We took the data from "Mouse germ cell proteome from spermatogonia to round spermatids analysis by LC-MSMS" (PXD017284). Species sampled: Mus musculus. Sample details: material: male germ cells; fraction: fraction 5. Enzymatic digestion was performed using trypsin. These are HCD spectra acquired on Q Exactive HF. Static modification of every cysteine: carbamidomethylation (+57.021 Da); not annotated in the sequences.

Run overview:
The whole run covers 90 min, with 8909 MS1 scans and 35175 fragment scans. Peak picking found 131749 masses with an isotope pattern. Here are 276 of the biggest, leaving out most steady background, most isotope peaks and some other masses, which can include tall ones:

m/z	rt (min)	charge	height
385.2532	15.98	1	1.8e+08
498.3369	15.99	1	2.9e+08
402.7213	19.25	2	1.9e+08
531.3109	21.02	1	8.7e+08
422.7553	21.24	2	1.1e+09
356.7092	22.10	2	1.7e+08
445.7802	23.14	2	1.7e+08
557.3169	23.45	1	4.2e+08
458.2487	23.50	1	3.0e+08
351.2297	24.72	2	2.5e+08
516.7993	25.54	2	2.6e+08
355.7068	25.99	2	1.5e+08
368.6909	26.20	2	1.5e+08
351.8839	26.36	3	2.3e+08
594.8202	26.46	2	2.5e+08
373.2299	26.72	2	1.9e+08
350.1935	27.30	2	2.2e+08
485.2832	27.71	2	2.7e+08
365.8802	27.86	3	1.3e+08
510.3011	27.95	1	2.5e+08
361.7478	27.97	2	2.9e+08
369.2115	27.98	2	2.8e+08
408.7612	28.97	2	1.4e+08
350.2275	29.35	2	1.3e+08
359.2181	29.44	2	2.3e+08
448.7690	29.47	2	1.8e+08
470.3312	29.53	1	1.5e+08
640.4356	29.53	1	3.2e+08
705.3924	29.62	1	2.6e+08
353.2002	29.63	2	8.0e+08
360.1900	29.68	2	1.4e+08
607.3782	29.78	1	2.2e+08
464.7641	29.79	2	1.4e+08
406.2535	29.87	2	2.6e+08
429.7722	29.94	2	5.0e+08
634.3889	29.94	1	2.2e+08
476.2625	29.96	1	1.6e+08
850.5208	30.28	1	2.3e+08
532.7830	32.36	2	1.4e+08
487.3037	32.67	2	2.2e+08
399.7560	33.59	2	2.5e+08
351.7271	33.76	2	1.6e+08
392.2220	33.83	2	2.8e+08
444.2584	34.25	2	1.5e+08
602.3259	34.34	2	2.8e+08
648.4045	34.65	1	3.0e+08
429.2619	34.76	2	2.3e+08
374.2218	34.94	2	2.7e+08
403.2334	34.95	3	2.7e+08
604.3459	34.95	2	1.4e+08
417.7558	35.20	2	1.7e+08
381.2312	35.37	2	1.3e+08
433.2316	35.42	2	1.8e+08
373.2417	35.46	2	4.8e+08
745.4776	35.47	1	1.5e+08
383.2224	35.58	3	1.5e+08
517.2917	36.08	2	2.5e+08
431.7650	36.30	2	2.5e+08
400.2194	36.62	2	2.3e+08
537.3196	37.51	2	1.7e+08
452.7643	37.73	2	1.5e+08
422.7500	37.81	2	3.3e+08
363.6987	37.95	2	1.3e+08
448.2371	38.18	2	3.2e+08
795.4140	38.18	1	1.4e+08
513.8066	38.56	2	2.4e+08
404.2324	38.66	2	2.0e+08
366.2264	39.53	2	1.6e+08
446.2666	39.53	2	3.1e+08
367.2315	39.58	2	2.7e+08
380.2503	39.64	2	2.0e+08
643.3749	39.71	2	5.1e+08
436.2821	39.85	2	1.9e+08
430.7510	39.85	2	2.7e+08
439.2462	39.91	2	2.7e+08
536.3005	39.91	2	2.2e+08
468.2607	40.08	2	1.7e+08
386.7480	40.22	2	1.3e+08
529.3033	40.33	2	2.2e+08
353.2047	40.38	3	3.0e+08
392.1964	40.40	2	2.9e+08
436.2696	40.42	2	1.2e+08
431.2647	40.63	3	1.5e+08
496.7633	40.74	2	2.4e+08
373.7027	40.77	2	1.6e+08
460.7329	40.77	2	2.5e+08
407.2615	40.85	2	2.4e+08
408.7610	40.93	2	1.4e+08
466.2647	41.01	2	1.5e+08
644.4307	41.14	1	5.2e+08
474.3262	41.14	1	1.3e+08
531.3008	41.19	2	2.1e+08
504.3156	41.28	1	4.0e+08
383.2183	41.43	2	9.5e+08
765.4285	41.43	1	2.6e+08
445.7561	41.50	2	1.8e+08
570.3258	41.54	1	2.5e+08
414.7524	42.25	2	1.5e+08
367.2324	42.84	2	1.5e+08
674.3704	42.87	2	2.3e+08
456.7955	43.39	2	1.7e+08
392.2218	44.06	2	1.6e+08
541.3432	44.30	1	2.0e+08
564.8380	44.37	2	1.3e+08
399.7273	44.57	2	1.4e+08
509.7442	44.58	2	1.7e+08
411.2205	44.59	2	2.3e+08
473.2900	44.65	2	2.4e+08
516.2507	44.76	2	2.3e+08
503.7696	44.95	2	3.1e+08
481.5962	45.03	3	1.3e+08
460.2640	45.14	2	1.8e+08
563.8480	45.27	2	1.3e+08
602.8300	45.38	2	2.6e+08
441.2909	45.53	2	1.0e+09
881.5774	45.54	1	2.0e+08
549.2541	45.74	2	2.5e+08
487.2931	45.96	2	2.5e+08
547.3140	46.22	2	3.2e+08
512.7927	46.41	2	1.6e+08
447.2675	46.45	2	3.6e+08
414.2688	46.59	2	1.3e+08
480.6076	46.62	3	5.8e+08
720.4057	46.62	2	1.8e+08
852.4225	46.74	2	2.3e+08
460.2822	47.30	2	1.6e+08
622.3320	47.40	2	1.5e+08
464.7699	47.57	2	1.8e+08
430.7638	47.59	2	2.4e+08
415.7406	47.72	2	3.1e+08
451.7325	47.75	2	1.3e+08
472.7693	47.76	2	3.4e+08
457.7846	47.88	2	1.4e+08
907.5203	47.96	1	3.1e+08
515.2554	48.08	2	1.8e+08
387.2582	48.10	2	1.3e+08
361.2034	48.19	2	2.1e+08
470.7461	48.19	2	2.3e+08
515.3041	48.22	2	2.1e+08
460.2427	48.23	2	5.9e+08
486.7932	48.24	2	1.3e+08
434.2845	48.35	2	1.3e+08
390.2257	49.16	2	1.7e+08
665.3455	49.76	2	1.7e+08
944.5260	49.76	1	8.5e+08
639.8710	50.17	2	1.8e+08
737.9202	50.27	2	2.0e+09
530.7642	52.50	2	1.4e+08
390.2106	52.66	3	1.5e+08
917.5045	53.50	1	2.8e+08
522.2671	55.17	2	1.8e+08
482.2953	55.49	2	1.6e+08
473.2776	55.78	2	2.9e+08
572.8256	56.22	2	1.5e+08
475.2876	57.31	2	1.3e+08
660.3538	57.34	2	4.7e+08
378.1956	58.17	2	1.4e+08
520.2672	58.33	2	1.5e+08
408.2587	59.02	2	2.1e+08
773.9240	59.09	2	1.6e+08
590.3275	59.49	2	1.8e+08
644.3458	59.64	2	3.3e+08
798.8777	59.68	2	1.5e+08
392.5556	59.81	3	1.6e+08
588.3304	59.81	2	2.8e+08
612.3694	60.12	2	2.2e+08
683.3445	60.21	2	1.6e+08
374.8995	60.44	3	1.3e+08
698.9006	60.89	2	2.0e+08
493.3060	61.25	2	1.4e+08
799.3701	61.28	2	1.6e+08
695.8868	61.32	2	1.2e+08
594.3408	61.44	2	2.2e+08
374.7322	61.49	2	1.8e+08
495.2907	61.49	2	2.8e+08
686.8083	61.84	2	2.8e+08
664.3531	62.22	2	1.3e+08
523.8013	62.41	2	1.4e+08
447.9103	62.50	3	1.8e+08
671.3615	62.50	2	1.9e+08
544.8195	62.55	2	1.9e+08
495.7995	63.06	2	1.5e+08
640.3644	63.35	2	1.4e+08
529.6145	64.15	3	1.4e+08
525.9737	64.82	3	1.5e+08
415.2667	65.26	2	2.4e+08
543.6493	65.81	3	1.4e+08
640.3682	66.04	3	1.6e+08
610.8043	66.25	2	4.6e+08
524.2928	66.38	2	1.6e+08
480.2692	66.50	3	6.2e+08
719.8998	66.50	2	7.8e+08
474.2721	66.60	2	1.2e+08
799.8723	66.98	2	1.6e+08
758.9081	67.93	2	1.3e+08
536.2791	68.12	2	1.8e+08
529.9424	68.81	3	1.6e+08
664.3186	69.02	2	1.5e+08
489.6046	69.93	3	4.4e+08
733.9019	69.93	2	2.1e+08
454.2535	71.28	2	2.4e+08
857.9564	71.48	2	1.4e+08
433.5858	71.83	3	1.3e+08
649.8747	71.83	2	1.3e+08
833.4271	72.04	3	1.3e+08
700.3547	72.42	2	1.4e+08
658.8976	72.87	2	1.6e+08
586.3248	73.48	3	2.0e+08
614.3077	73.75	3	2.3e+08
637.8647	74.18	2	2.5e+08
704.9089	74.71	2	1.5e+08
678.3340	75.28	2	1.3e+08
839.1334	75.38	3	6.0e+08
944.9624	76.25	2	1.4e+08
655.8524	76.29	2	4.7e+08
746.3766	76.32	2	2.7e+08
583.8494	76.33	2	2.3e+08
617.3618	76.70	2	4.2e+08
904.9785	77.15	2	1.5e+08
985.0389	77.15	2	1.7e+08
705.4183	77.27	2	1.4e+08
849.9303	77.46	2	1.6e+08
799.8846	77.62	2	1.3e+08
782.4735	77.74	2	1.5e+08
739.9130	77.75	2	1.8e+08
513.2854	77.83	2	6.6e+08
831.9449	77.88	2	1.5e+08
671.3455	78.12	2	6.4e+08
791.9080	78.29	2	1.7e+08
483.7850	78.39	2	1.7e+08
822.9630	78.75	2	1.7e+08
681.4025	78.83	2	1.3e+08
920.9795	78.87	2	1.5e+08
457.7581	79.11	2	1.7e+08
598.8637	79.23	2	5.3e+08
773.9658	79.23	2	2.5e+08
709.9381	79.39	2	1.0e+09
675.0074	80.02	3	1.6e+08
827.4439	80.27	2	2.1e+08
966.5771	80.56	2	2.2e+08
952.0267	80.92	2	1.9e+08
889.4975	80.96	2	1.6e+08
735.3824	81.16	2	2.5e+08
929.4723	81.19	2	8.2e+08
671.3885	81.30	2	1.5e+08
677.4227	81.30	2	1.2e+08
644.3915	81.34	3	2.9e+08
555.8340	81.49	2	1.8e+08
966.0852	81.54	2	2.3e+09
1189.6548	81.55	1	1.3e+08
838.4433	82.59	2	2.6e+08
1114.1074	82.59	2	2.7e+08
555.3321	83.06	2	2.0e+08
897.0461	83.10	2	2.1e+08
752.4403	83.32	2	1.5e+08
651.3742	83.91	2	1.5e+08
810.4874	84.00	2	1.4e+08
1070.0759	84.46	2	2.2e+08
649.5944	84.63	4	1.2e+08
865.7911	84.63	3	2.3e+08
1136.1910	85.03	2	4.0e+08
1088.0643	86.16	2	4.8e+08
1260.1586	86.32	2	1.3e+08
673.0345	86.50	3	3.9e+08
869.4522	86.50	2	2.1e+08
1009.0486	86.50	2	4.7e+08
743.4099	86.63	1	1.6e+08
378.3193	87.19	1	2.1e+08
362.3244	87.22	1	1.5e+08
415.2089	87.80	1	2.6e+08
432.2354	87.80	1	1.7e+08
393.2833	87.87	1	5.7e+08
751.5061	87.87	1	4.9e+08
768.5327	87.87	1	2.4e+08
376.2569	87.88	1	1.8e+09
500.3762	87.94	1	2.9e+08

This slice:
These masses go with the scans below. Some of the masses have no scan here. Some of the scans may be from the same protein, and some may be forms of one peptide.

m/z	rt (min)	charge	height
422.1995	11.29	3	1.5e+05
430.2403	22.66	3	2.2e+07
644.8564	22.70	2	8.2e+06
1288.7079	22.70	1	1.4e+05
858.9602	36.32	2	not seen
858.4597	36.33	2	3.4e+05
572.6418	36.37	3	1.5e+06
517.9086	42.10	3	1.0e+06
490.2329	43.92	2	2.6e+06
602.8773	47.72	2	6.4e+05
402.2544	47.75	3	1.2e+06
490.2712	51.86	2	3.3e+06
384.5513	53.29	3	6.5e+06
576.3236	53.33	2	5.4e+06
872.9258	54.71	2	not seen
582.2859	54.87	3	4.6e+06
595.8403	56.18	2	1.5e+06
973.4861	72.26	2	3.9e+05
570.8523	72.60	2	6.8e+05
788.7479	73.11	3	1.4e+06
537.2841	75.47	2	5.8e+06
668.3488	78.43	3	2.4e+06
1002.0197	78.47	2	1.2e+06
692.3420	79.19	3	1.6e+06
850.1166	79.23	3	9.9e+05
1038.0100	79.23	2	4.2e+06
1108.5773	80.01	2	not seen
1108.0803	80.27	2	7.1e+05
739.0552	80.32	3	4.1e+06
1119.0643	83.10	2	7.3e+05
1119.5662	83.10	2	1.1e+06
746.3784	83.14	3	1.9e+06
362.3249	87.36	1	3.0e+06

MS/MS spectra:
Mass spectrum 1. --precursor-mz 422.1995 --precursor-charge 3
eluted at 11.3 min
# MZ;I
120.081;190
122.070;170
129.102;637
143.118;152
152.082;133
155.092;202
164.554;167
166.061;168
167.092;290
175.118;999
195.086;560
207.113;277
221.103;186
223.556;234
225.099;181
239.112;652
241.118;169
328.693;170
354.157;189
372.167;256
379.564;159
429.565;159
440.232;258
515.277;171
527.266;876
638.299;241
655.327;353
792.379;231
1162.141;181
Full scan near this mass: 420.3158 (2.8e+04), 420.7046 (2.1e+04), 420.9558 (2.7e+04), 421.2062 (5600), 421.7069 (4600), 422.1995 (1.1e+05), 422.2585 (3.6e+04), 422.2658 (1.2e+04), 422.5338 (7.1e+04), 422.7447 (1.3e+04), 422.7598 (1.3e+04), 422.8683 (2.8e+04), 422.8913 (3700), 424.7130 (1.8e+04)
Peak annotations:
y1	175.118
y3	440.232
y4	527.266
y5	655.327
y6	792.379
b2	239.112
y5-NH3	638.299
b2-H2O	221.103
HS internal	225.099
HSF-H2O internal	354.157
HSF internal	372.167
imm F	120.081
Peptide matches: {"THSFHQSQHR": "firm, 99%"}
Source protein: Periphilin-1 (Pphln1, Q8K2H1)

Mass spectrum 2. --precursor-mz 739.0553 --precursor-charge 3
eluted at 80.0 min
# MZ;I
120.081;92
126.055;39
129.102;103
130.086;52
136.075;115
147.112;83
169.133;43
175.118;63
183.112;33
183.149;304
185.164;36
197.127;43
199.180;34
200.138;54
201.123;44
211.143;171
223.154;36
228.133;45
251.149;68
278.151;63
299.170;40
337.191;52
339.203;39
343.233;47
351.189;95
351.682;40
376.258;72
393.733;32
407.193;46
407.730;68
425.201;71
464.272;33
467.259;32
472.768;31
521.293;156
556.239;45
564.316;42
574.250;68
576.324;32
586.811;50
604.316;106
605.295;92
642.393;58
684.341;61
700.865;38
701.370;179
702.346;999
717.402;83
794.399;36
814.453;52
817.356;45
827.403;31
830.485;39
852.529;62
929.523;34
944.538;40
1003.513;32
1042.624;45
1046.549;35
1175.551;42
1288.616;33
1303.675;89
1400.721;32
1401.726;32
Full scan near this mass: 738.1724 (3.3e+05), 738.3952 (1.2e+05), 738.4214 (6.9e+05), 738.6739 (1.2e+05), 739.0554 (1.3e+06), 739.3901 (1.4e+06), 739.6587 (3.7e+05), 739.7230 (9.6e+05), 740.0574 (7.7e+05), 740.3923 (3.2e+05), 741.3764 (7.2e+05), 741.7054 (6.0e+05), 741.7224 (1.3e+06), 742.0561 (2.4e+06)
Peak annotations:
y1	147.112
y2	278.151
y3	407.193
y5	605.295
y6	702.346
y6++	351.682
y10	1175.551
y11	1288.616
y12	1401.726
b2	211.143
b7	814.453
b7++	407.730
b8++	464.272
y1-H2O	129.102
y1-NH3	130.086
y6-H2O	684.341
a2	183.149
LN-CO internal	200.138
HI-CO internal	223.154
LN internal	228.133
HI internal	251.149
PIQ internal	339.203
PPTE internal	425.201
PIQQ internal	467.259
PPTEM internal	556.239
PPIQQ internal	564.316
PIQQH internal	604.316
PPIQQH internal	701.370
PIQQHI internal	717.402
Peptide matches: {"LPPIQQHILNMLDPPTEMK": "firm, 98%"}
Source protein: X-ray repair cross-complementing protein 5 (Xrcc5, P27641)

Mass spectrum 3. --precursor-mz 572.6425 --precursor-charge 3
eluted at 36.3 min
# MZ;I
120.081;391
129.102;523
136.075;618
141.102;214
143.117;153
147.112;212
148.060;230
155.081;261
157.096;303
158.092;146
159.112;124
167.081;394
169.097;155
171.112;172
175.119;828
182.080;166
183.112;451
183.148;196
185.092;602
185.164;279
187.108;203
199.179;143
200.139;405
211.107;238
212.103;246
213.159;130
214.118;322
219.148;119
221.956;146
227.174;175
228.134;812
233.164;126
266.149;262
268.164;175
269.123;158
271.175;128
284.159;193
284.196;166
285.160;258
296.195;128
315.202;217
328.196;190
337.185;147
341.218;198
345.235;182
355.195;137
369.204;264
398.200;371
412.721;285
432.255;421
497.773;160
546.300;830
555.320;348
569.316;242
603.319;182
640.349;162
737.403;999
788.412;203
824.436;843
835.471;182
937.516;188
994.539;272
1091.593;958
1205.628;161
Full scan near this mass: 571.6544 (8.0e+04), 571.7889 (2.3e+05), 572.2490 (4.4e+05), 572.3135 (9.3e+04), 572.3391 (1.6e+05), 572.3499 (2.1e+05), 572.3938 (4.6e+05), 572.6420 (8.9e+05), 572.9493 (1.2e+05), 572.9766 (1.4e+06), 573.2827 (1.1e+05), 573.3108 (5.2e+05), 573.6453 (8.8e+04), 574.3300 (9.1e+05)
Peak annotations:
y1	175.119
y4	432.255
y5	569.316
y5++	285.160
y6	640.349
y7	737.403
y7++	369.204
y8	824.436
y8++	412.721
y9	937.516
y10	994.539
y10++	497.773
y11	1091.593
y11++	546.300
y12	1205.628
y12++	603.319
b2	228.134
y1-NH3	158.092
b2-NH3	211.107
a2	200.139
GV-CO internal	129.102
PA-CO internal	141.102
GI-CO internal	143.117
PG internal	155.081
GV internal	157.096
SV-CO internal	159.112
PS-H2O internal	167.081
PA internal	169.097
GI internal	171.112
PS internal	185.092
SV internal	187.108
NP internal	212.103
VN internal	214.118
PSV-H2O internal	266.149
PGI internal	268.164
NPG internal	269.123
PSV internal	284.159
PGIS internal	355.195
NPSV internal	398.200
Peptide matches: {"INPSVNPGISPAHGVTR": "firm, 99%"}
Source protein: Nuclear receptor coactivator 1 (Ncoa1, P70365)

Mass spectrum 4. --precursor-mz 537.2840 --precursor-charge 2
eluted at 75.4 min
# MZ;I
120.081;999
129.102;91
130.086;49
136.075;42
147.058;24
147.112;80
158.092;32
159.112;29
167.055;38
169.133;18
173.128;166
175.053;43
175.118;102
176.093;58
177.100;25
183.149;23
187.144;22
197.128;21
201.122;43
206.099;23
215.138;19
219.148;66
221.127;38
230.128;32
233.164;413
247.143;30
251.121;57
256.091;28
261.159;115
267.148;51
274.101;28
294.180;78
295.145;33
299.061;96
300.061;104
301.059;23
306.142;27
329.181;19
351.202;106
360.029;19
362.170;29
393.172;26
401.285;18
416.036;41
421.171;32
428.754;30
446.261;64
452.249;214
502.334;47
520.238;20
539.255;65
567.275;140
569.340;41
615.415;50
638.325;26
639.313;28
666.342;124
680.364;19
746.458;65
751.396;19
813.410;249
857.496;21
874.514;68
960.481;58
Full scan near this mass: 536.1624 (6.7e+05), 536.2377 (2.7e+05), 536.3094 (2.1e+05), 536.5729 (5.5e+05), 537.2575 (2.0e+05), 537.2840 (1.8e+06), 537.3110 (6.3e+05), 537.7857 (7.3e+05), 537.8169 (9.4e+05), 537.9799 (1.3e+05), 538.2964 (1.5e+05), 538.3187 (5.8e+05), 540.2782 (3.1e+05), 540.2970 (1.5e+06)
Peak annotations:
y1	147.112
y2	294.180
y3	351.202
y4	452.249
y5	567.275
y6	666.342
y7	813.410
y8	960.481
b2	261.159
y1-H2O	129.102
y1-NH3	130.086
a2	233.164
FV-CO internal	219.148
FV internal	247.143
DTG-H2O internal	256.091
FF-CO internal	267.148
DTG internal	274.101
FF internal	295.145
TGF internal	306.142
FVD internal	362.170
DTGF internal	421.171
imm F	120.081
Peptide matches: {"LFFVDTGFK": "firm, 99%"}
Source protein: Ribosome biogenesis protein NOP53 (Nop53, Q8BK35)

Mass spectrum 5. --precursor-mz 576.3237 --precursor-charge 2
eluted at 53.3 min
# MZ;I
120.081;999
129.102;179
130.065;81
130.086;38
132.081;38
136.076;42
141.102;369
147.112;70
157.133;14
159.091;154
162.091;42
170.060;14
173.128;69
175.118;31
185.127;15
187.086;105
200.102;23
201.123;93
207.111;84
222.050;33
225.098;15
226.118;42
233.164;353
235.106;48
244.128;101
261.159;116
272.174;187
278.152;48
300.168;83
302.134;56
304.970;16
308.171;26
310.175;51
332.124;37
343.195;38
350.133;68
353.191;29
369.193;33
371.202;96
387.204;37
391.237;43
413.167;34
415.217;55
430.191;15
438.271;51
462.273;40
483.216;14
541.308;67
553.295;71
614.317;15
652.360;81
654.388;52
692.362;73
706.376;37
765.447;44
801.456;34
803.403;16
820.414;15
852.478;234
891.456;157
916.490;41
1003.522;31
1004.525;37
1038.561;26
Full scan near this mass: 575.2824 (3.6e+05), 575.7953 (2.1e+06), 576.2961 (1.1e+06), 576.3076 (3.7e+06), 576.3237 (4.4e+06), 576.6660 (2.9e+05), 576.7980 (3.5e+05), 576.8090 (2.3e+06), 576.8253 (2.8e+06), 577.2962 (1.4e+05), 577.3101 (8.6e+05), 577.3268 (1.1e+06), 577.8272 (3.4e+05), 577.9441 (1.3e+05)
Peak annotations:
y1	147.112
y2	310.175
y3	438.271
y4	553.295
y5	652.360
y6	765.447
y7	852.478
y8	1038.561
b2	300.168
b3	387.204
y1-H2O	129.102
y1-NH3	130.086
b3-H2O	369.193
a2	272.174
VDK internal	343.195
SIVD internal	415.217
imm Y	136.076
imm W	159.091
Peptide matches: {"LWSIVDKYK": "firm, 99%"}
Source protein: Acetyl-coenzyme A synthetase, cytoplasmic (Acss2, Q9QXG4)
Probably co-isolated: FSDFLGLHSK, charge 2, m/z 575.80; its peaks: b2 235.106, b3 350.133, y3 371.202, y5 541.308, y6 654.388, y7 801.456, y8 916.490, y9 1003.522

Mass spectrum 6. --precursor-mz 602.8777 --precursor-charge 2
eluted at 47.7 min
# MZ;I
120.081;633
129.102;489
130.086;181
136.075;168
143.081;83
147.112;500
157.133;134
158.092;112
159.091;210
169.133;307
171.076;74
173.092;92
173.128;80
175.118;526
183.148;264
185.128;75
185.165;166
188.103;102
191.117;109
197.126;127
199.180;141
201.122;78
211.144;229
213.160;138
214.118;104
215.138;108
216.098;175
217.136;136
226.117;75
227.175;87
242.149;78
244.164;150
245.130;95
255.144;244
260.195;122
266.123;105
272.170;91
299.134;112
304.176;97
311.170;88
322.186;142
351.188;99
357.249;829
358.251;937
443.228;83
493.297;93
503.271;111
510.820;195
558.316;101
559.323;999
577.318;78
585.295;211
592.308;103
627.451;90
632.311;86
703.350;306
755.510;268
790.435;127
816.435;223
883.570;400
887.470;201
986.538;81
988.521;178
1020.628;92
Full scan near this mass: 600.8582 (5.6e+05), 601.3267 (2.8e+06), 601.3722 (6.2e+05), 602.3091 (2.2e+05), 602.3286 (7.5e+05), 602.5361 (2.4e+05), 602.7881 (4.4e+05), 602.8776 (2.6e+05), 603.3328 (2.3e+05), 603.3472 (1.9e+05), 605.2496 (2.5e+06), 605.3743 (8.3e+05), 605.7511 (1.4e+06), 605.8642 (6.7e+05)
Peak annotations:
y1	175.118
y5	627.451
y6	755.510
y7	883.570
y8	1020.628
y8++	510.820
b2	185.128
b3	322.186
y1-NH3	158.092
b3-H2O	304.176
a2	157.133
Peptide matches: {"AIHQQILLLR": "firm, 99%"}
Source protein: TBC1 domain family member 4 (Tbc1d4, Q8BYJ6)

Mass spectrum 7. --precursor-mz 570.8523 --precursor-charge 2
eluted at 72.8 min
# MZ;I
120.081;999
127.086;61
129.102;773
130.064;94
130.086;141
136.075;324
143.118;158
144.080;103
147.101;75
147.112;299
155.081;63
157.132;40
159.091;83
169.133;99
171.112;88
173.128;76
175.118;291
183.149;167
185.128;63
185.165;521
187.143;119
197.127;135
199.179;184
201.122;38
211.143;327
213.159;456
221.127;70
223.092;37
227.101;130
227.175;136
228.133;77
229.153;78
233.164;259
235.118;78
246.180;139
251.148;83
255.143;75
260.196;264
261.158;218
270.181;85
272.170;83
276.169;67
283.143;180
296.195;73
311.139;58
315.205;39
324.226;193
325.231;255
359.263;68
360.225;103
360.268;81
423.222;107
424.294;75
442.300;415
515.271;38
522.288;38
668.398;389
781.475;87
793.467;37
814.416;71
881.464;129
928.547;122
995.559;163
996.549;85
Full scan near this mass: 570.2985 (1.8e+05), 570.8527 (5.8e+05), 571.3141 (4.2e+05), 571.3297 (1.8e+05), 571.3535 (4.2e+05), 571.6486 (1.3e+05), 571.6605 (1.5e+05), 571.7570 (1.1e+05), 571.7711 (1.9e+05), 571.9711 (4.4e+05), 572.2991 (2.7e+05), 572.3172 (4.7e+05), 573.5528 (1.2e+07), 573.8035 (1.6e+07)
Peak annotations:
y1	147.112
y2	246.180
y4	442.300
y6	668.398
y7	781.475
y8	928.547
b2	213.159
b3	360.225
y1-H2O	129.102
y1-NH3	130.086
y2-NH3	229.153
a2	185.165
PVV internal	296.195
PEPV internal	423.222
PEPVV internal	522.288
imm F	120.081
Peptide matches: {"VLFLPEPVVK": "firm, 99%"}
Source protein: Protein sidekick-1 (Sdk1, Q3UH53)

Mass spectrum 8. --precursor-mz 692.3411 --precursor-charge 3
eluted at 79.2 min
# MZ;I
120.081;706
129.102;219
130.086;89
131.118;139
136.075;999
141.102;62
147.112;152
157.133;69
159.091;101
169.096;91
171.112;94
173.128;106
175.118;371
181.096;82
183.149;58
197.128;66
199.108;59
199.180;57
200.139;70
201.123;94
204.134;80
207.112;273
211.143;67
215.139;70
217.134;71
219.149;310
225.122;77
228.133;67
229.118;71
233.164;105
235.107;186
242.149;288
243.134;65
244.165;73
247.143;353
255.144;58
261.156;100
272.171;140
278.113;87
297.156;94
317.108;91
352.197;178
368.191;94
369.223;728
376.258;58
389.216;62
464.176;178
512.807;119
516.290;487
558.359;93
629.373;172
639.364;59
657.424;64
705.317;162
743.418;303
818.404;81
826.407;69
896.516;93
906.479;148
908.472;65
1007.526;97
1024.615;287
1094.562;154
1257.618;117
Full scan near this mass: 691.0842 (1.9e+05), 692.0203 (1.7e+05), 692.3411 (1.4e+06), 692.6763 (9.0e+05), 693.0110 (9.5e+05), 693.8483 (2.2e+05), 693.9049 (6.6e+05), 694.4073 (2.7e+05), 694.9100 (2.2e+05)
Peak annotations:
y1	175.118
y2	272.171
y3	369.223
y4	516.290
y5	629.373
y6	743.418
y7	906.479
y8	1007.526
y9	1094.562
y10	1257.618
b2	242.149
b3	389.216
b6	705.317
b7	818.404
y2-NH3	255.144
y3-NH3	352.197
b2-NH3	225.122
NL-CO internal	200.139
DI-CO internal	201.123
FS-CO internal	207.112
NL internal	228.133
DI internal	229.118
FS internal	235.107
YN internal	278.113
SND internal	317.108
FSND internal	464.176
imm F	120.081
imm Y	136.075
Peptide matches: {"LQFSNDIYSTYNLFPPR": "firm, 99%"}
Source protein: m7GpppX diphosphatase (Dcps, Q9DAR7)

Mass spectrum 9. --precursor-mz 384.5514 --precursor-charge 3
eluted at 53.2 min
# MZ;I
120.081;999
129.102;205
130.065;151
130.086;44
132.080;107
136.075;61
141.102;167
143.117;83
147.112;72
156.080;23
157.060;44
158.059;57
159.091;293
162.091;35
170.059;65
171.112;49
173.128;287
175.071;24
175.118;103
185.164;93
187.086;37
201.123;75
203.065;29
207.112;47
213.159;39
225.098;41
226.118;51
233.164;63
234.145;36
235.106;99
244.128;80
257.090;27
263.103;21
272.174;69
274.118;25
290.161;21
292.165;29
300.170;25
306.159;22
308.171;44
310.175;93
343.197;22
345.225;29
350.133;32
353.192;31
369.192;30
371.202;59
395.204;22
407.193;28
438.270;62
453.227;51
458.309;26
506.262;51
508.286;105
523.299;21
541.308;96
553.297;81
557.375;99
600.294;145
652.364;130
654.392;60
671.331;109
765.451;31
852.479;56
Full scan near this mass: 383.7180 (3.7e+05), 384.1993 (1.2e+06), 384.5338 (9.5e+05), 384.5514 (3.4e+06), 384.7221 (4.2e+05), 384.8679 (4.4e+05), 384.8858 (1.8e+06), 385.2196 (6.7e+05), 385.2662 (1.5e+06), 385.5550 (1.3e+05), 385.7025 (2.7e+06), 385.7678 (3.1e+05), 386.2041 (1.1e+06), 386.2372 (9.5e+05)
The same neutral mass as scan 5, in a different charge state and at about the same time. The peaks in common include that scan's b2, y1, y2, y3, y4, y5, y6 and y7.
Peak annotations:
y1	147.112
y2	310.175
y3	438.270
y4	553.297
y5	652.364
y6	765.451
y7	852.479
b2	300.170
y1-H2O	129.102
y1-NH3	130.086
y2-H2O	292.165
b3-H2O	369.192
a2	272.174
imm Y	136.075
imm W	159.091
Peptide matches: {"LWSIVDKYK": "firm, 99%"}
Source protein: Acetyl-coenzyme A synthetase, cytoplasmic (Acss2, Q9QXG4)
Probably co-isolated: FSDFLGLHSK, charge 3, m/z 384.20; its peaks: y2 234.145, b2 235.106, b3 350.133, y3 371.202, y5 541.308, y6 654.392

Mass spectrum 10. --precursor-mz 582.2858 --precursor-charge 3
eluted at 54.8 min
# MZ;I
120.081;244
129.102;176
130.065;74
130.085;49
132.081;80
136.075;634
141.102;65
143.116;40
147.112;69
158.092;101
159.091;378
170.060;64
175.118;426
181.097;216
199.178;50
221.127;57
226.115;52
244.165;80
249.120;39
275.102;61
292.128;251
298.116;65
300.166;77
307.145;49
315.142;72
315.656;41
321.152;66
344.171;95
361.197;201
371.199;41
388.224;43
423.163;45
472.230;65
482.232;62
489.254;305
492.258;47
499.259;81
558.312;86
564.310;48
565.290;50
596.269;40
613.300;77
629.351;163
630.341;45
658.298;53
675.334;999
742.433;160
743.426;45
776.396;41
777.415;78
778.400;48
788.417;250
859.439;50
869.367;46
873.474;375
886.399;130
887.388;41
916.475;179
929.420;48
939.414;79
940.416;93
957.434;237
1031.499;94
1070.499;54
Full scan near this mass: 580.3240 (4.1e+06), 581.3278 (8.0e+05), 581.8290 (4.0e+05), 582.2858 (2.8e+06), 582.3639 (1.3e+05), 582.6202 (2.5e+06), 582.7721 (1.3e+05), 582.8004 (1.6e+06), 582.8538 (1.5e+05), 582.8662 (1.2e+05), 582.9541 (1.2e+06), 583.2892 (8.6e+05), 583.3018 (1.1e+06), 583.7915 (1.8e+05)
Peak annotations:
y1	175.118
y2	361.197
y3	489.254
y4	675.334
y5	788.417
y7	916.475
y8	1031.499
b3	300.166
b4	371.199
b5	499.259
b6	613.300
b9	886.399
b10	957.434
y1-NH3	158.092
y2-NH3	344.171
y3-NH3	472.230
b5-NH3	482.232
b6-NH3	596.269
b9-NH3	869.367
b10-H2O	939.414
b10-NH3	940.416
WQ internal	315.142
imm W	159.091
Peptide matches: {"KGNAQNTDGAIWQWR": "firm, 99%"}
Source protein: E3 ubiquitin-protein ligase TRIP12 (Trip12, G5E870)

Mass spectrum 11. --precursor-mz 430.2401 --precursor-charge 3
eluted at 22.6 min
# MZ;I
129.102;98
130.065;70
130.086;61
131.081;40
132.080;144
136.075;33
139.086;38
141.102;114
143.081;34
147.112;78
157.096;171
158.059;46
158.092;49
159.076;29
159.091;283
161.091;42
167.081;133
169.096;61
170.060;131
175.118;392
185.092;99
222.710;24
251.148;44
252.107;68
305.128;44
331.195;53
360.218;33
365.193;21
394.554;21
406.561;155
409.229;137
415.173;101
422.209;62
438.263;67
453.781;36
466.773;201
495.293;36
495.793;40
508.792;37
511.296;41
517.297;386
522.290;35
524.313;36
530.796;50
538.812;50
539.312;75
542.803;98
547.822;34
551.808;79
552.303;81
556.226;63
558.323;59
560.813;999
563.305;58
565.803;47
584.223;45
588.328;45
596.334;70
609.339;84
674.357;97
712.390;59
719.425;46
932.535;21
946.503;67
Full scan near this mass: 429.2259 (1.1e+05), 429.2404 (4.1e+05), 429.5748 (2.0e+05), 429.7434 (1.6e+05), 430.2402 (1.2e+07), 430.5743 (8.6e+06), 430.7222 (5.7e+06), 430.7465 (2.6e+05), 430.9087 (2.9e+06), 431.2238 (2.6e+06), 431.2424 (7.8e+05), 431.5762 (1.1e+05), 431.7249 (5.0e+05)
Peak annotations:
y1	175.118
y6++	331.195
y8++	438.263
y9	932.535
y9++	466.773
y10++	530.796
b2	157.096
y1-NH3	158.092
y10-NH3++	522.290
b2-H2O	139.086
b7-H2O	609.339
a2	129.102
Peptide matches: {"GVAQGLTRSSGVR as its M+1 isotope": "firm, 98%"}
Source protein: Bridge-like lipid transfer protein family member 2 (Bltp2, Q5SYL3)

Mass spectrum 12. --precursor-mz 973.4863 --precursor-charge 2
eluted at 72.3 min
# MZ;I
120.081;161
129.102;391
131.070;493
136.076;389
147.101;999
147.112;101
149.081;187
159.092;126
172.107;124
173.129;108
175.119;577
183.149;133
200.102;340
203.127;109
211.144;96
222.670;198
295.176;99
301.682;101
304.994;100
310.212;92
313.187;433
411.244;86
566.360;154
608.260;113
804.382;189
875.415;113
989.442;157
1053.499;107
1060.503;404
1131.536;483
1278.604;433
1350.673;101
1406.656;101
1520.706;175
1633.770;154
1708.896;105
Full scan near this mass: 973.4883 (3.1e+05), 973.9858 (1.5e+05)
Peak annotations:
y1	175.119
y5	608.260
y7	804.382
y8	875.415
y10	1060.503
y11	1131.536
y12	1278.604
y13	1406.656
y14	1520.706
y15	1633.770
b2	200.102
b3	313.187
b3-H2O	295.176
a2	172.107
imm F	120.081
Peptide matches: {"QAILNQFAANAPVGMNMR": "firm, 99%"}
Source protein: Nuclear receptor coactivator 1 (Ncoa1, P70365)

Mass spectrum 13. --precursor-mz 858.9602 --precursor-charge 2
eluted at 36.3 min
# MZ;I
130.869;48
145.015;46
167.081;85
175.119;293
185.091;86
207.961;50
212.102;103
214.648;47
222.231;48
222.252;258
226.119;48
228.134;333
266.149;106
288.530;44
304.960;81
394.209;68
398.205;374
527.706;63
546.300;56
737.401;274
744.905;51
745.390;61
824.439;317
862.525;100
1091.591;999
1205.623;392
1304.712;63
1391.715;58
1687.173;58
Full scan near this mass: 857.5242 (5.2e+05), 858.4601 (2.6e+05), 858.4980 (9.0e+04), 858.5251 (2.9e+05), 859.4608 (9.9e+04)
Peak annotations:
y1	175.119
y7	737.401
y8	824.439
y11	1091.591
y11++	546.300
y12	1205.623
y13	1304.712
y14	1391.715
y15++	744.905
b2	228.134
b4-H2O	394.209
PS-H2O internal	167.081
PS internal	185.091
NP internal	212.102
NPSV internal	398.205
Peptide matches: {"INPSVNPGISPAHGVTR as its M+1 isotope": "firm, 99%"}
Source protein: Nuclear receptor coactivator 1 (Ncoa1, P70365)

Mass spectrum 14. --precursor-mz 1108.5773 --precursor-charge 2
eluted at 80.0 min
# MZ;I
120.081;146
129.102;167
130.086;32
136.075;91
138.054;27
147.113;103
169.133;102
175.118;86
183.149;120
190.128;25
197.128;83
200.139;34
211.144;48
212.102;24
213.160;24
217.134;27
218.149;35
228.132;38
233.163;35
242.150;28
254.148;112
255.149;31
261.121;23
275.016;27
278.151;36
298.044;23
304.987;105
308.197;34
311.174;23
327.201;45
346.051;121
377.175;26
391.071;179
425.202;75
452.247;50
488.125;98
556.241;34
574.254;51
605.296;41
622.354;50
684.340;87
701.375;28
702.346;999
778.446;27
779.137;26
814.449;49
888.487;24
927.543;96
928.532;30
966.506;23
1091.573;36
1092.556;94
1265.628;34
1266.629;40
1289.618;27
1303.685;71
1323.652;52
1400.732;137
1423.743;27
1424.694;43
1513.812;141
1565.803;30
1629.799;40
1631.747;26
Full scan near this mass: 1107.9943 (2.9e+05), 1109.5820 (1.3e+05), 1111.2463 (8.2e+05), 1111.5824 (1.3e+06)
Peak annotations:
y1	147.113
y2	278.151
y5	605.296
y6	702.346
b2	211.144
b3	308.197
b7	814.449
b8	927.543
b13	1513.812
y1-H2O	129.102
y1-NH3	130.086
y6-H2O	684.340
a2	183.149
PPTE internal	425.202
PPTEM internal	556.241
PPIQQH internal	701.375
Peptide matches: {"LPPIQQHILNMLDPPTEMK as its M+1 isotope": "good, 90%"}
Source protein: X-ray repair cross-complementing protein 5 (Xrcc5, P27641)

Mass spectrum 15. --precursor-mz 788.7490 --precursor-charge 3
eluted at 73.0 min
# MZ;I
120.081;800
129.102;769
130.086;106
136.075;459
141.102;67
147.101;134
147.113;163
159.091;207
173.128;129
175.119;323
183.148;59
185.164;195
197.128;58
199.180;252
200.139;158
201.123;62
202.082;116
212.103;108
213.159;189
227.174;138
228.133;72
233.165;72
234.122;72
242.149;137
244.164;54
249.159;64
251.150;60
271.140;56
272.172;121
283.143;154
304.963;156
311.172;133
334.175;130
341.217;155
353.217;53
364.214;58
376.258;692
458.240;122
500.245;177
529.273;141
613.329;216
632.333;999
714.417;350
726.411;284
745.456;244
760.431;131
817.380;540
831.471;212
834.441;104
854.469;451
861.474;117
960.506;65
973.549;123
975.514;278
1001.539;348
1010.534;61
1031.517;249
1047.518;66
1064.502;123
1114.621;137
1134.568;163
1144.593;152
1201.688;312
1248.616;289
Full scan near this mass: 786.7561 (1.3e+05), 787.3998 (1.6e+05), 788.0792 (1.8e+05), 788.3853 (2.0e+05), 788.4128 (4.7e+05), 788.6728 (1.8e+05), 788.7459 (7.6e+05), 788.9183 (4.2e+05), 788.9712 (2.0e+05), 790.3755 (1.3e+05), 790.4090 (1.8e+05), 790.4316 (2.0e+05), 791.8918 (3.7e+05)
Peak annotations: no ion series assigned
Peptide matches: no peptide assigned

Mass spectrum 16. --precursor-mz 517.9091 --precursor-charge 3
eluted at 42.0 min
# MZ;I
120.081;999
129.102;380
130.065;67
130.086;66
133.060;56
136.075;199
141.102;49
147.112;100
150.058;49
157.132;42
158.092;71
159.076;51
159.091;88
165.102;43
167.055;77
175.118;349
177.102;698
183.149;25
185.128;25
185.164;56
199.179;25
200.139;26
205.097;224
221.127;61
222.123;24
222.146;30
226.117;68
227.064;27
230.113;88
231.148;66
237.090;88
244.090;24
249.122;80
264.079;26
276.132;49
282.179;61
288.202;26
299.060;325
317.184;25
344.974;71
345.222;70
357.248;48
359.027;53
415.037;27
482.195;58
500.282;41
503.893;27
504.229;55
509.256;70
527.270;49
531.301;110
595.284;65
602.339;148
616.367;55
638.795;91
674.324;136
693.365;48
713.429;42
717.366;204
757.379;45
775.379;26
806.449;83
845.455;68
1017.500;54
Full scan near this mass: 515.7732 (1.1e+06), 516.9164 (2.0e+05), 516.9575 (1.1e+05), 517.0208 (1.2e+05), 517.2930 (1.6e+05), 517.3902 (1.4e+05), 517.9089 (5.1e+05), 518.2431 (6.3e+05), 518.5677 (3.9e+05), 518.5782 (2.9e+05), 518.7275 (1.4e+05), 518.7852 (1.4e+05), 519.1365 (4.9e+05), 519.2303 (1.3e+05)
Peak annotations:
y1	175.118
y3	345.222
y4	531.301
y5	602.339
y6	717.366
y7	845.455
y9	1017.500
y9++	509.256
y11++	595.284
y12++	638.795
y13++	674.324
b2	205.097
b3	276.132
y1-NH3	158.092
a2	177.102
AS internal	159.076
imm F	120.081
imm W	159.091
Peptide matches: {"GFASGDGDKDAWAVR": "firm, 99%"}
Source protein: Aspartate aminotransferase, mitochondrial (Got2, P05202)

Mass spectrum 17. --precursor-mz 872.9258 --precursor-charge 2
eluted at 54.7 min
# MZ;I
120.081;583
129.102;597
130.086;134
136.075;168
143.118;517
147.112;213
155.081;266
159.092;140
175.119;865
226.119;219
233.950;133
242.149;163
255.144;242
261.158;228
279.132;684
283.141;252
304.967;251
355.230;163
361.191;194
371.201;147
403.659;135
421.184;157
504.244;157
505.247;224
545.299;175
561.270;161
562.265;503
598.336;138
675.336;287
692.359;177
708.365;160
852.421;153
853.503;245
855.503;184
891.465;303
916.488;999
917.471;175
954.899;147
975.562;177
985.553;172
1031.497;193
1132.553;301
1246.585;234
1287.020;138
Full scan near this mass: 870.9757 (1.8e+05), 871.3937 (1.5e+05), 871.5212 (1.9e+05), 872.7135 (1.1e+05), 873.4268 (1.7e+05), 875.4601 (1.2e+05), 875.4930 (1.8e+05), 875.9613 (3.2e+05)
The same neutral mass as scan 10, in a different charge state and at about the same time. The peaks in common include scan 10's b4, y1, y2, y4, y7 and y8.
Peak annotations:
y1	175.119
y2	361.191
y4	675.336
y7	916.488
y8	1031.497
y9	1132.553
y10	1246.585
b4	371.201
b3-NH3	283.141
GAI internal	242.149
imm W	159.092
Peptide matches: {"KGNAQNTDGAIWQWR": "firm, 99%"}
Source protein: E3 ubiquitin-protein ligase TRIP12 (Trip12, G5E870)

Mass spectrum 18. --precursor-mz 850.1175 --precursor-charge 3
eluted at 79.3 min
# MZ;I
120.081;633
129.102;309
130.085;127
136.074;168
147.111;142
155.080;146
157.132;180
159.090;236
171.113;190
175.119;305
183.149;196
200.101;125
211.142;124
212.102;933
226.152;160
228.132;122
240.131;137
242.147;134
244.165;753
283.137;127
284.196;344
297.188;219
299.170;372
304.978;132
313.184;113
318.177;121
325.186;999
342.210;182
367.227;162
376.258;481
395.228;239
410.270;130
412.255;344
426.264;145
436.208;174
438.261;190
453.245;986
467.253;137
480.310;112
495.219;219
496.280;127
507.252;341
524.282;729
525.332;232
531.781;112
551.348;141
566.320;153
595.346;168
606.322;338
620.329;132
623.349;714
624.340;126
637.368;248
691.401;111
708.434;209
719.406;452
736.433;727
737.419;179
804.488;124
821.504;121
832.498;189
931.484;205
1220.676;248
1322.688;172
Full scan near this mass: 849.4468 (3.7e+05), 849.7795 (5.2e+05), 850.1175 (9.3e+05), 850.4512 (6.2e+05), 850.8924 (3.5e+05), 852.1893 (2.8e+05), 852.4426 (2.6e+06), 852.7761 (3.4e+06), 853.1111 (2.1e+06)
Peak annotations: no ion series assigned
Peptide matches: none found

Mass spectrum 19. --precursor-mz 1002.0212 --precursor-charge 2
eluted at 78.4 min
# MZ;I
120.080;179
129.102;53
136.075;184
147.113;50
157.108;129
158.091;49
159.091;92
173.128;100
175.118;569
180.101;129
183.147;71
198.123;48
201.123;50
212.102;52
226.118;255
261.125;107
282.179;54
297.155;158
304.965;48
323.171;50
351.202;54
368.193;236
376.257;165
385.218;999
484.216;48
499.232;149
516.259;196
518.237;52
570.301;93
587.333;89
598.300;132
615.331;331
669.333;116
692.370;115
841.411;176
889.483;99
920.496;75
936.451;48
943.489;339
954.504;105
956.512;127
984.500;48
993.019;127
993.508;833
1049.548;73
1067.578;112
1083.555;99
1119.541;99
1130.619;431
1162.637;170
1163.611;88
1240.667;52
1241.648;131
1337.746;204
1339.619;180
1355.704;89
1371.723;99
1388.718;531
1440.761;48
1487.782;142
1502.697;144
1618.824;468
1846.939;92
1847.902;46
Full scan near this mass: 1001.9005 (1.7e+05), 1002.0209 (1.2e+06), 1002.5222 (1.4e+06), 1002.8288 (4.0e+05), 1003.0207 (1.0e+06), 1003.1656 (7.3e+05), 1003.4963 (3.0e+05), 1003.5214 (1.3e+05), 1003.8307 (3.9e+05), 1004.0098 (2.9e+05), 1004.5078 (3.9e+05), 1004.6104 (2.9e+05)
Peak annotations:
y1	175.118
y8	936.451
y9	1049.548
y10	1162.637
y12	1388.718
y13	1487.782
y14	1618.824
y16	1846.939
b3	385.218
b4	516.259
b5	615.331
b7	841.411
b8	954.504
b9	1067.578
b11	1241.648
b12	1355.704
y1-H2O	157.108
y1-NH3	158.091
y4-NH3	518.237
b3-NH3	368.193
b4-NH3	499.232
b5-NH3	598.300
a5	587.333
precursor-H2O++	993.019
precursor-NH3++	993.508
LS-CO internal	173.128
LS internal	201.123
Peptide matches: {"RIDMVPELLSSNLCSLR": "firm, 99%"}
Source protein: Exosome complex exonuclease RRP44 (Dis3, Q9CSH3)

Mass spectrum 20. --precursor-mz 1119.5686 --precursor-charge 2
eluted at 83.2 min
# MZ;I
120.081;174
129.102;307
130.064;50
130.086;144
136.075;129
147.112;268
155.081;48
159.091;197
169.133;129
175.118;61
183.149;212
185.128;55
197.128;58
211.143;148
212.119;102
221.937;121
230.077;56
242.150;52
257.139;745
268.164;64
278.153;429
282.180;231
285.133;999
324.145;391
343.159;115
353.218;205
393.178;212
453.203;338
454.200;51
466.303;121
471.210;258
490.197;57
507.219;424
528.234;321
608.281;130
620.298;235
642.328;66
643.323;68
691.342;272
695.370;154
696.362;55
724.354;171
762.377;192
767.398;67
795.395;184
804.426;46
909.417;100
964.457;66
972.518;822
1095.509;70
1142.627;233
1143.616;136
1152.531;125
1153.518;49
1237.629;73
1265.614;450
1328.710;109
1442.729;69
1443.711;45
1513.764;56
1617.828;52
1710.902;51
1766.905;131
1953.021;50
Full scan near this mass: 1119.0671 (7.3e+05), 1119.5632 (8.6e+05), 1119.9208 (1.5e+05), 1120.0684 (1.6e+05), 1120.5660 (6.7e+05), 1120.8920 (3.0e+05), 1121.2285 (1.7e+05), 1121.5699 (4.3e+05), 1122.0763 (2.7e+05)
Peak annotations:
y1	147.112
y2	278.153
y3	393.178
y4	507.219
y5	620.298
y6	691.342
y7	762.377
y9	972.518
y11	1142.627
y12	1328.710
y13	1442.729
y14	1513.764
y17	1766.905
y18	1953.021
b2	285.133
b3	471.210
b4	528.234
b6	724.354
b7	795.395
b8	909.417
b9	1095.509
b10	1152.531
b11	1265.614
b15	1617.828
y1-H2O	129.102
y1-NH3	130.086
y4-NH3	490.197
b3-H2O	453.203
a2	257.139
a6	696.362
a7	767.398
GP internal	155.081
PV-CO internal	169.133
LP-CO internal	183.149
IA internal	185.128
PV internal	197.128
LP internal	211.143
ND internal	230.077
PVA internal	268.164
PIA internal	282.180
IND internal	343.159
PIAA internal	353.218
PIAAI internal	466.303
imm F	120.081
imm W	159.091
Peptide matches: {"HFWGPVANWGLPIAAINDMK as its M+1 isotope": "firm, 99%"}
Source protein: Mitochondrial pyruvate carrier 1 (Mpc1, P63030)

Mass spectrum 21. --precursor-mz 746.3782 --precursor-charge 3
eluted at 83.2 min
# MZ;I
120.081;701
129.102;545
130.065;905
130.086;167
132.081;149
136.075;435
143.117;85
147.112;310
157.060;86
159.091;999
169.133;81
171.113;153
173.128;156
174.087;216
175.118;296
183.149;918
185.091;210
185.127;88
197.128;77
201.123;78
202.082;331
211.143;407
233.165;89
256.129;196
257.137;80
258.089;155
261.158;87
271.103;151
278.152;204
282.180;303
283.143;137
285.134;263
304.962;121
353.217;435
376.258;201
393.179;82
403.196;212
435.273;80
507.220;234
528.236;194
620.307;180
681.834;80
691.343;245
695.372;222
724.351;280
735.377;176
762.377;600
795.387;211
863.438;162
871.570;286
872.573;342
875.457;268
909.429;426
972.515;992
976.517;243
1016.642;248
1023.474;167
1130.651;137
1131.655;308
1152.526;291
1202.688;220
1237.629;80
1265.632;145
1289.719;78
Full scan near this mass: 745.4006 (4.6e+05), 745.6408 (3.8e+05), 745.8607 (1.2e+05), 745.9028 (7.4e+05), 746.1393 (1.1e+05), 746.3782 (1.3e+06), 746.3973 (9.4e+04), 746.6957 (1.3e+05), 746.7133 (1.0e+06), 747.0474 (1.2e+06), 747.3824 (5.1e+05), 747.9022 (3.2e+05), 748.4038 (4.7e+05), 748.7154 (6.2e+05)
Peak annotations:
y1	147.112
y2	278.152
y3	393.179
y4	507.220
y5	620.307
y6	691.343
y7	762.377
y8	875.457
y9	972.515
b2	285.134
b4	528.236
b6	724.351
b7	795.387
b8	909.429
b10	1152.526
b11	1265.632
b12++	681.834
y1-H2O	129.102
y1-NH3	130.086
a2	257.137
a11	1237.629
VA-CO internal	143.117
PV-CO internal	169.133
VA internal	171.113
LP-CO internal	183.149
IA internal	185.127
PV internal	197.128
LP internal	211.143
PIA internal	282.180
PIAA internal	353.217
imm F	120.081
imm W	159.091
Peptide matches: {"HFWGPVANWGLPIAAINDMK": "firm, 99%"}
Source protein: Mitochondrial pyruvate carrier 1 (Mpc1, P63030)

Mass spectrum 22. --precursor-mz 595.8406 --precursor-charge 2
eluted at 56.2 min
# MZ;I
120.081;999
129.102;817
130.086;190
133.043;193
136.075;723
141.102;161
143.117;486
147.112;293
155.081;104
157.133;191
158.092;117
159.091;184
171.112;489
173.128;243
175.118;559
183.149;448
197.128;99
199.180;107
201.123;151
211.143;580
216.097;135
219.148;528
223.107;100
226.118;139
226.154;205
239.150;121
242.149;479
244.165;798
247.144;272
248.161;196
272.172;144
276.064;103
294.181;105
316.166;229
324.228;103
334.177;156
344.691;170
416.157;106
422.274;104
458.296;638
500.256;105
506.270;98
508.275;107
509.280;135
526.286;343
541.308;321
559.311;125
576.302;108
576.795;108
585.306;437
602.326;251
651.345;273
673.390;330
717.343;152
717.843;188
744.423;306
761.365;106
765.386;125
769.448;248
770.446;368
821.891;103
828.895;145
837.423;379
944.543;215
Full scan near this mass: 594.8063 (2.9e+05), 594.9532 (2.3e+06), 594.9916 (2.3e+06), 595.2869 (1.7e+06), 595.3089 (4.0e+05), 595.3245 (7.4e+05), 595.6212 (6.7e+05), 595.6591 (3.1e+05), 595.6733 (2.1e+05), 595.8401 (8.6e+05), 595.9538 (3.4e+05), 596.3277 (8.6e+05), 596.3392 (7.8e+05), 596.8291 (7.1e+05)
Peak annotations:
y1	147.112
y2	248.161
y4	458.296
y7	673.390
y8	744.423
y10	944.543
b2	247.144
b3	334.177
y1-H2O	129.102
y1-NH3	130.086
b3-H2O	316.166
a2	219.148
AGS internal	216.097
LAG internal	242.149
imm F	120.081
Peptide matches: {"VFSLAGSAPLTK": "firm, 99%"}
Source protein: Zinc finger FYVE domain-containing protein (Zfyve9, A2A8R0)

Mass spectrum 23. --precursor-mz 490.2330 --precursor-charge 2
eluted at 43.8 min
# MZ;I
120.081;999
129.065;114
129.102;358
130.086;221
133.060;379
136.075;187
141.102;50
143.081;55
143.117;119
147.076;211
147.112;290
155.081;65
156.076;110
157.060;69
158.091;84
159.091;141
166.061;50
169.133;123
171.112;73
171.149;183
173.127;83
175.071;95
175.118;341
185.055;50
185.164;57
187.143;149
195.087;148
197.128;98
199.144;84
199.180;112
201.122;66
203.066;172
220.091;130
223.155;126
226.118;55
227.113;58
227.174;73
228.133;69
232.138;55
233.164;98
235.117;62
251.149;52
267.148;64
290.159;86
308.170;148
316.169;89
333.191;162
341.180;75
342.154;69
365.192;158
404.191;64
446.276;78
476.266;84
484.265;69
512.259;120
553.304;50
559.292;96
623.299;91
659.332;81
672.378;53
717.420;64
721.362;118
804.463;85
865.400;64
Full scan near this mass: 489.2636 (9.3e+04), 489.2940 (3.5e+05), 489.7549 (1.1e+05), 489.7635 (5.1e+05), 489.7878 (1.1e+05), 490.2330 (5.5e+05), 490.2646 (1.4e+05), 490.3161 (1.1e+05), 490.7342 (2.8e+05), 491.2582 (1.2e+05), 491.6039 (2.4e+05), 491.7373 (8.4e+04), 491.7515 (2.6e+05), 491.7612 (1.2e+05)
Peak annotations:
y1	133.060
y2	220.091
b2	171.112
b3	308.170
b4	365.192
b5	512.259
b6	659.332
y2-NH3	203.066
b3-H2O	290.159
a2	143.117
a5	484.265
HGF internal	342.154
imm F	120.081
Peptide matches: {"AVHGFFTSN": "firm, 99%"}
Source protein: 26S proteasome non-ATPase regulatory subunit 3 (Psmd3, P14685)

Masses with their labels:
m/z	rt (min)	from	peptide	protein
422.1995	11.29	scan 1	THSFHQSQHR	Pphln1
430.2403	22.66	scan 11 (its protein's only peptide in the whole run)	GVAQGLTRSSGVR as its M+1 isotope	Bltp2 (rests on one peptide)
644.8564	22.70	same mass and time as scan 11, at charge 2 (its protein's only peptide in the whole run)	GVAQGLTRSSGVR as its M+1 isotope	Bltp2 (rests on one peptide)
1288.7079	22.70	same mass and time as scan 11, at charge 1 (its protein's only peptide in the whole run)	GVAQGLTRSSGVR as its M+1 isotope	Bltp2 (rests on one peptide)
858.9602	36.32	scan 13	INPSVNPGISPAHGVTR as its M+1 isotope	Ncoa1
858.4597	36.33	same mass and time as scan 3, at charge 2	INPSVNPGISPAHGVTR	Ncoa1
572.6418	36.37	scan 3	INPSVNPGISPAHGVTR	Ncoa1
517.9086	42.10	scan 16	GFASGDGDKDAWAVR	Got2
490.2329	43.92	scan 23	AVHGFFTSN	Psmd3
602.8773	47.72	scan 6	AIHQQILLLR	Tbc1d4
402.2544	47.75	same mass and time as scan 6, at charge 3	AIHQQILLLR	Tbc1d4
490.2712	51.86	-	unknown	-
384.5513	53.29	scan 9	LWSIVDKYK	Acss2
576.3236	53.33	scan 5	LWSIVDKYK	Acss2
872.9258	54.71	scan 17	KGNAQNTDGAIWQWR	Trip12
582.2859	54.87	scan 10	KGNAQNTDGAIWQWR	Trip12
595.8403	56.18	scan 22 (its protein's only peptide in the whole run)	VFSLAGSAPLTK	Zfyve9 (rests on one peptide)
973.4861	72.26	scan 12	QAILNQFAANAPVGMNMR	Ncoa1
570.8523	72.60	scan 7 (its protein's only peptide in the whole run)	VLFLPEPVVK	Sdk1 (rests on one peptide)
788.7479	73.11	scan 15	unknown	-
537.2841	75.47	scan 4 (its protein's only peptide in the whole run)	LFFVDTGFK	Nop53 (rests on one peptide)
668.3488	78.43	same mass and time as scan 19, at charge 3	RIDMVPELLSSNLCSLR	Dis3
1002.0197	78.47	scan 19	RIDMVPELLSSNLCSLR	Dis3
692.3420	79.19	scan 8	LQFSNDIYSTYNLFPPR	Dcps
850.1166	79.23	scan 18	unknown	-
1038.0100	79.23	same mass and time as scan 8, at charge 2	LQFSNDIYSTYNLFPPR	Dcps
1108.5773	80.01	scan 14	LPPIQQHILNMLDPPTEMK as its M+1 isotope	Xrcc5
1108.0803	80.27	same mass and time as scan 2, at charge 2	LPPIQQHILNMLDPPTEMK	Xrcc5
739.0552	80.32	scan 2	LPPIQQHILNMLDPPTEMK	Xrcc5
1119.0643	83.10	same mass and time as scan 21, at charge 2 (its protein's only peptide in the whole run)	HFWGPVANWGLPIAAINDMK	Mpc1 (rests on one peptide)
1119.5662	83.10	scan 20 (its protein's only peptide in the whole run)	HFWGPVANWGLPIAAINDMK as its M+1 isotope	Mpc1 (rests on one peptide)
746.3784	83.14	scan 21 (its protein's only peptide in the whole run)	HFWGPVANWGLPIAAINDMK	Mpc1 (rests on one peptide)
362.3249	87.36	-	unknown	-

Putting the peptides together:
- Scans 3, 12 and 13: 2 peptides of Nuclear receptor coactivator 1 (Ncoa1, P70365). These scans cover residues 386-402 and 1080-1097 of its 1447 residues.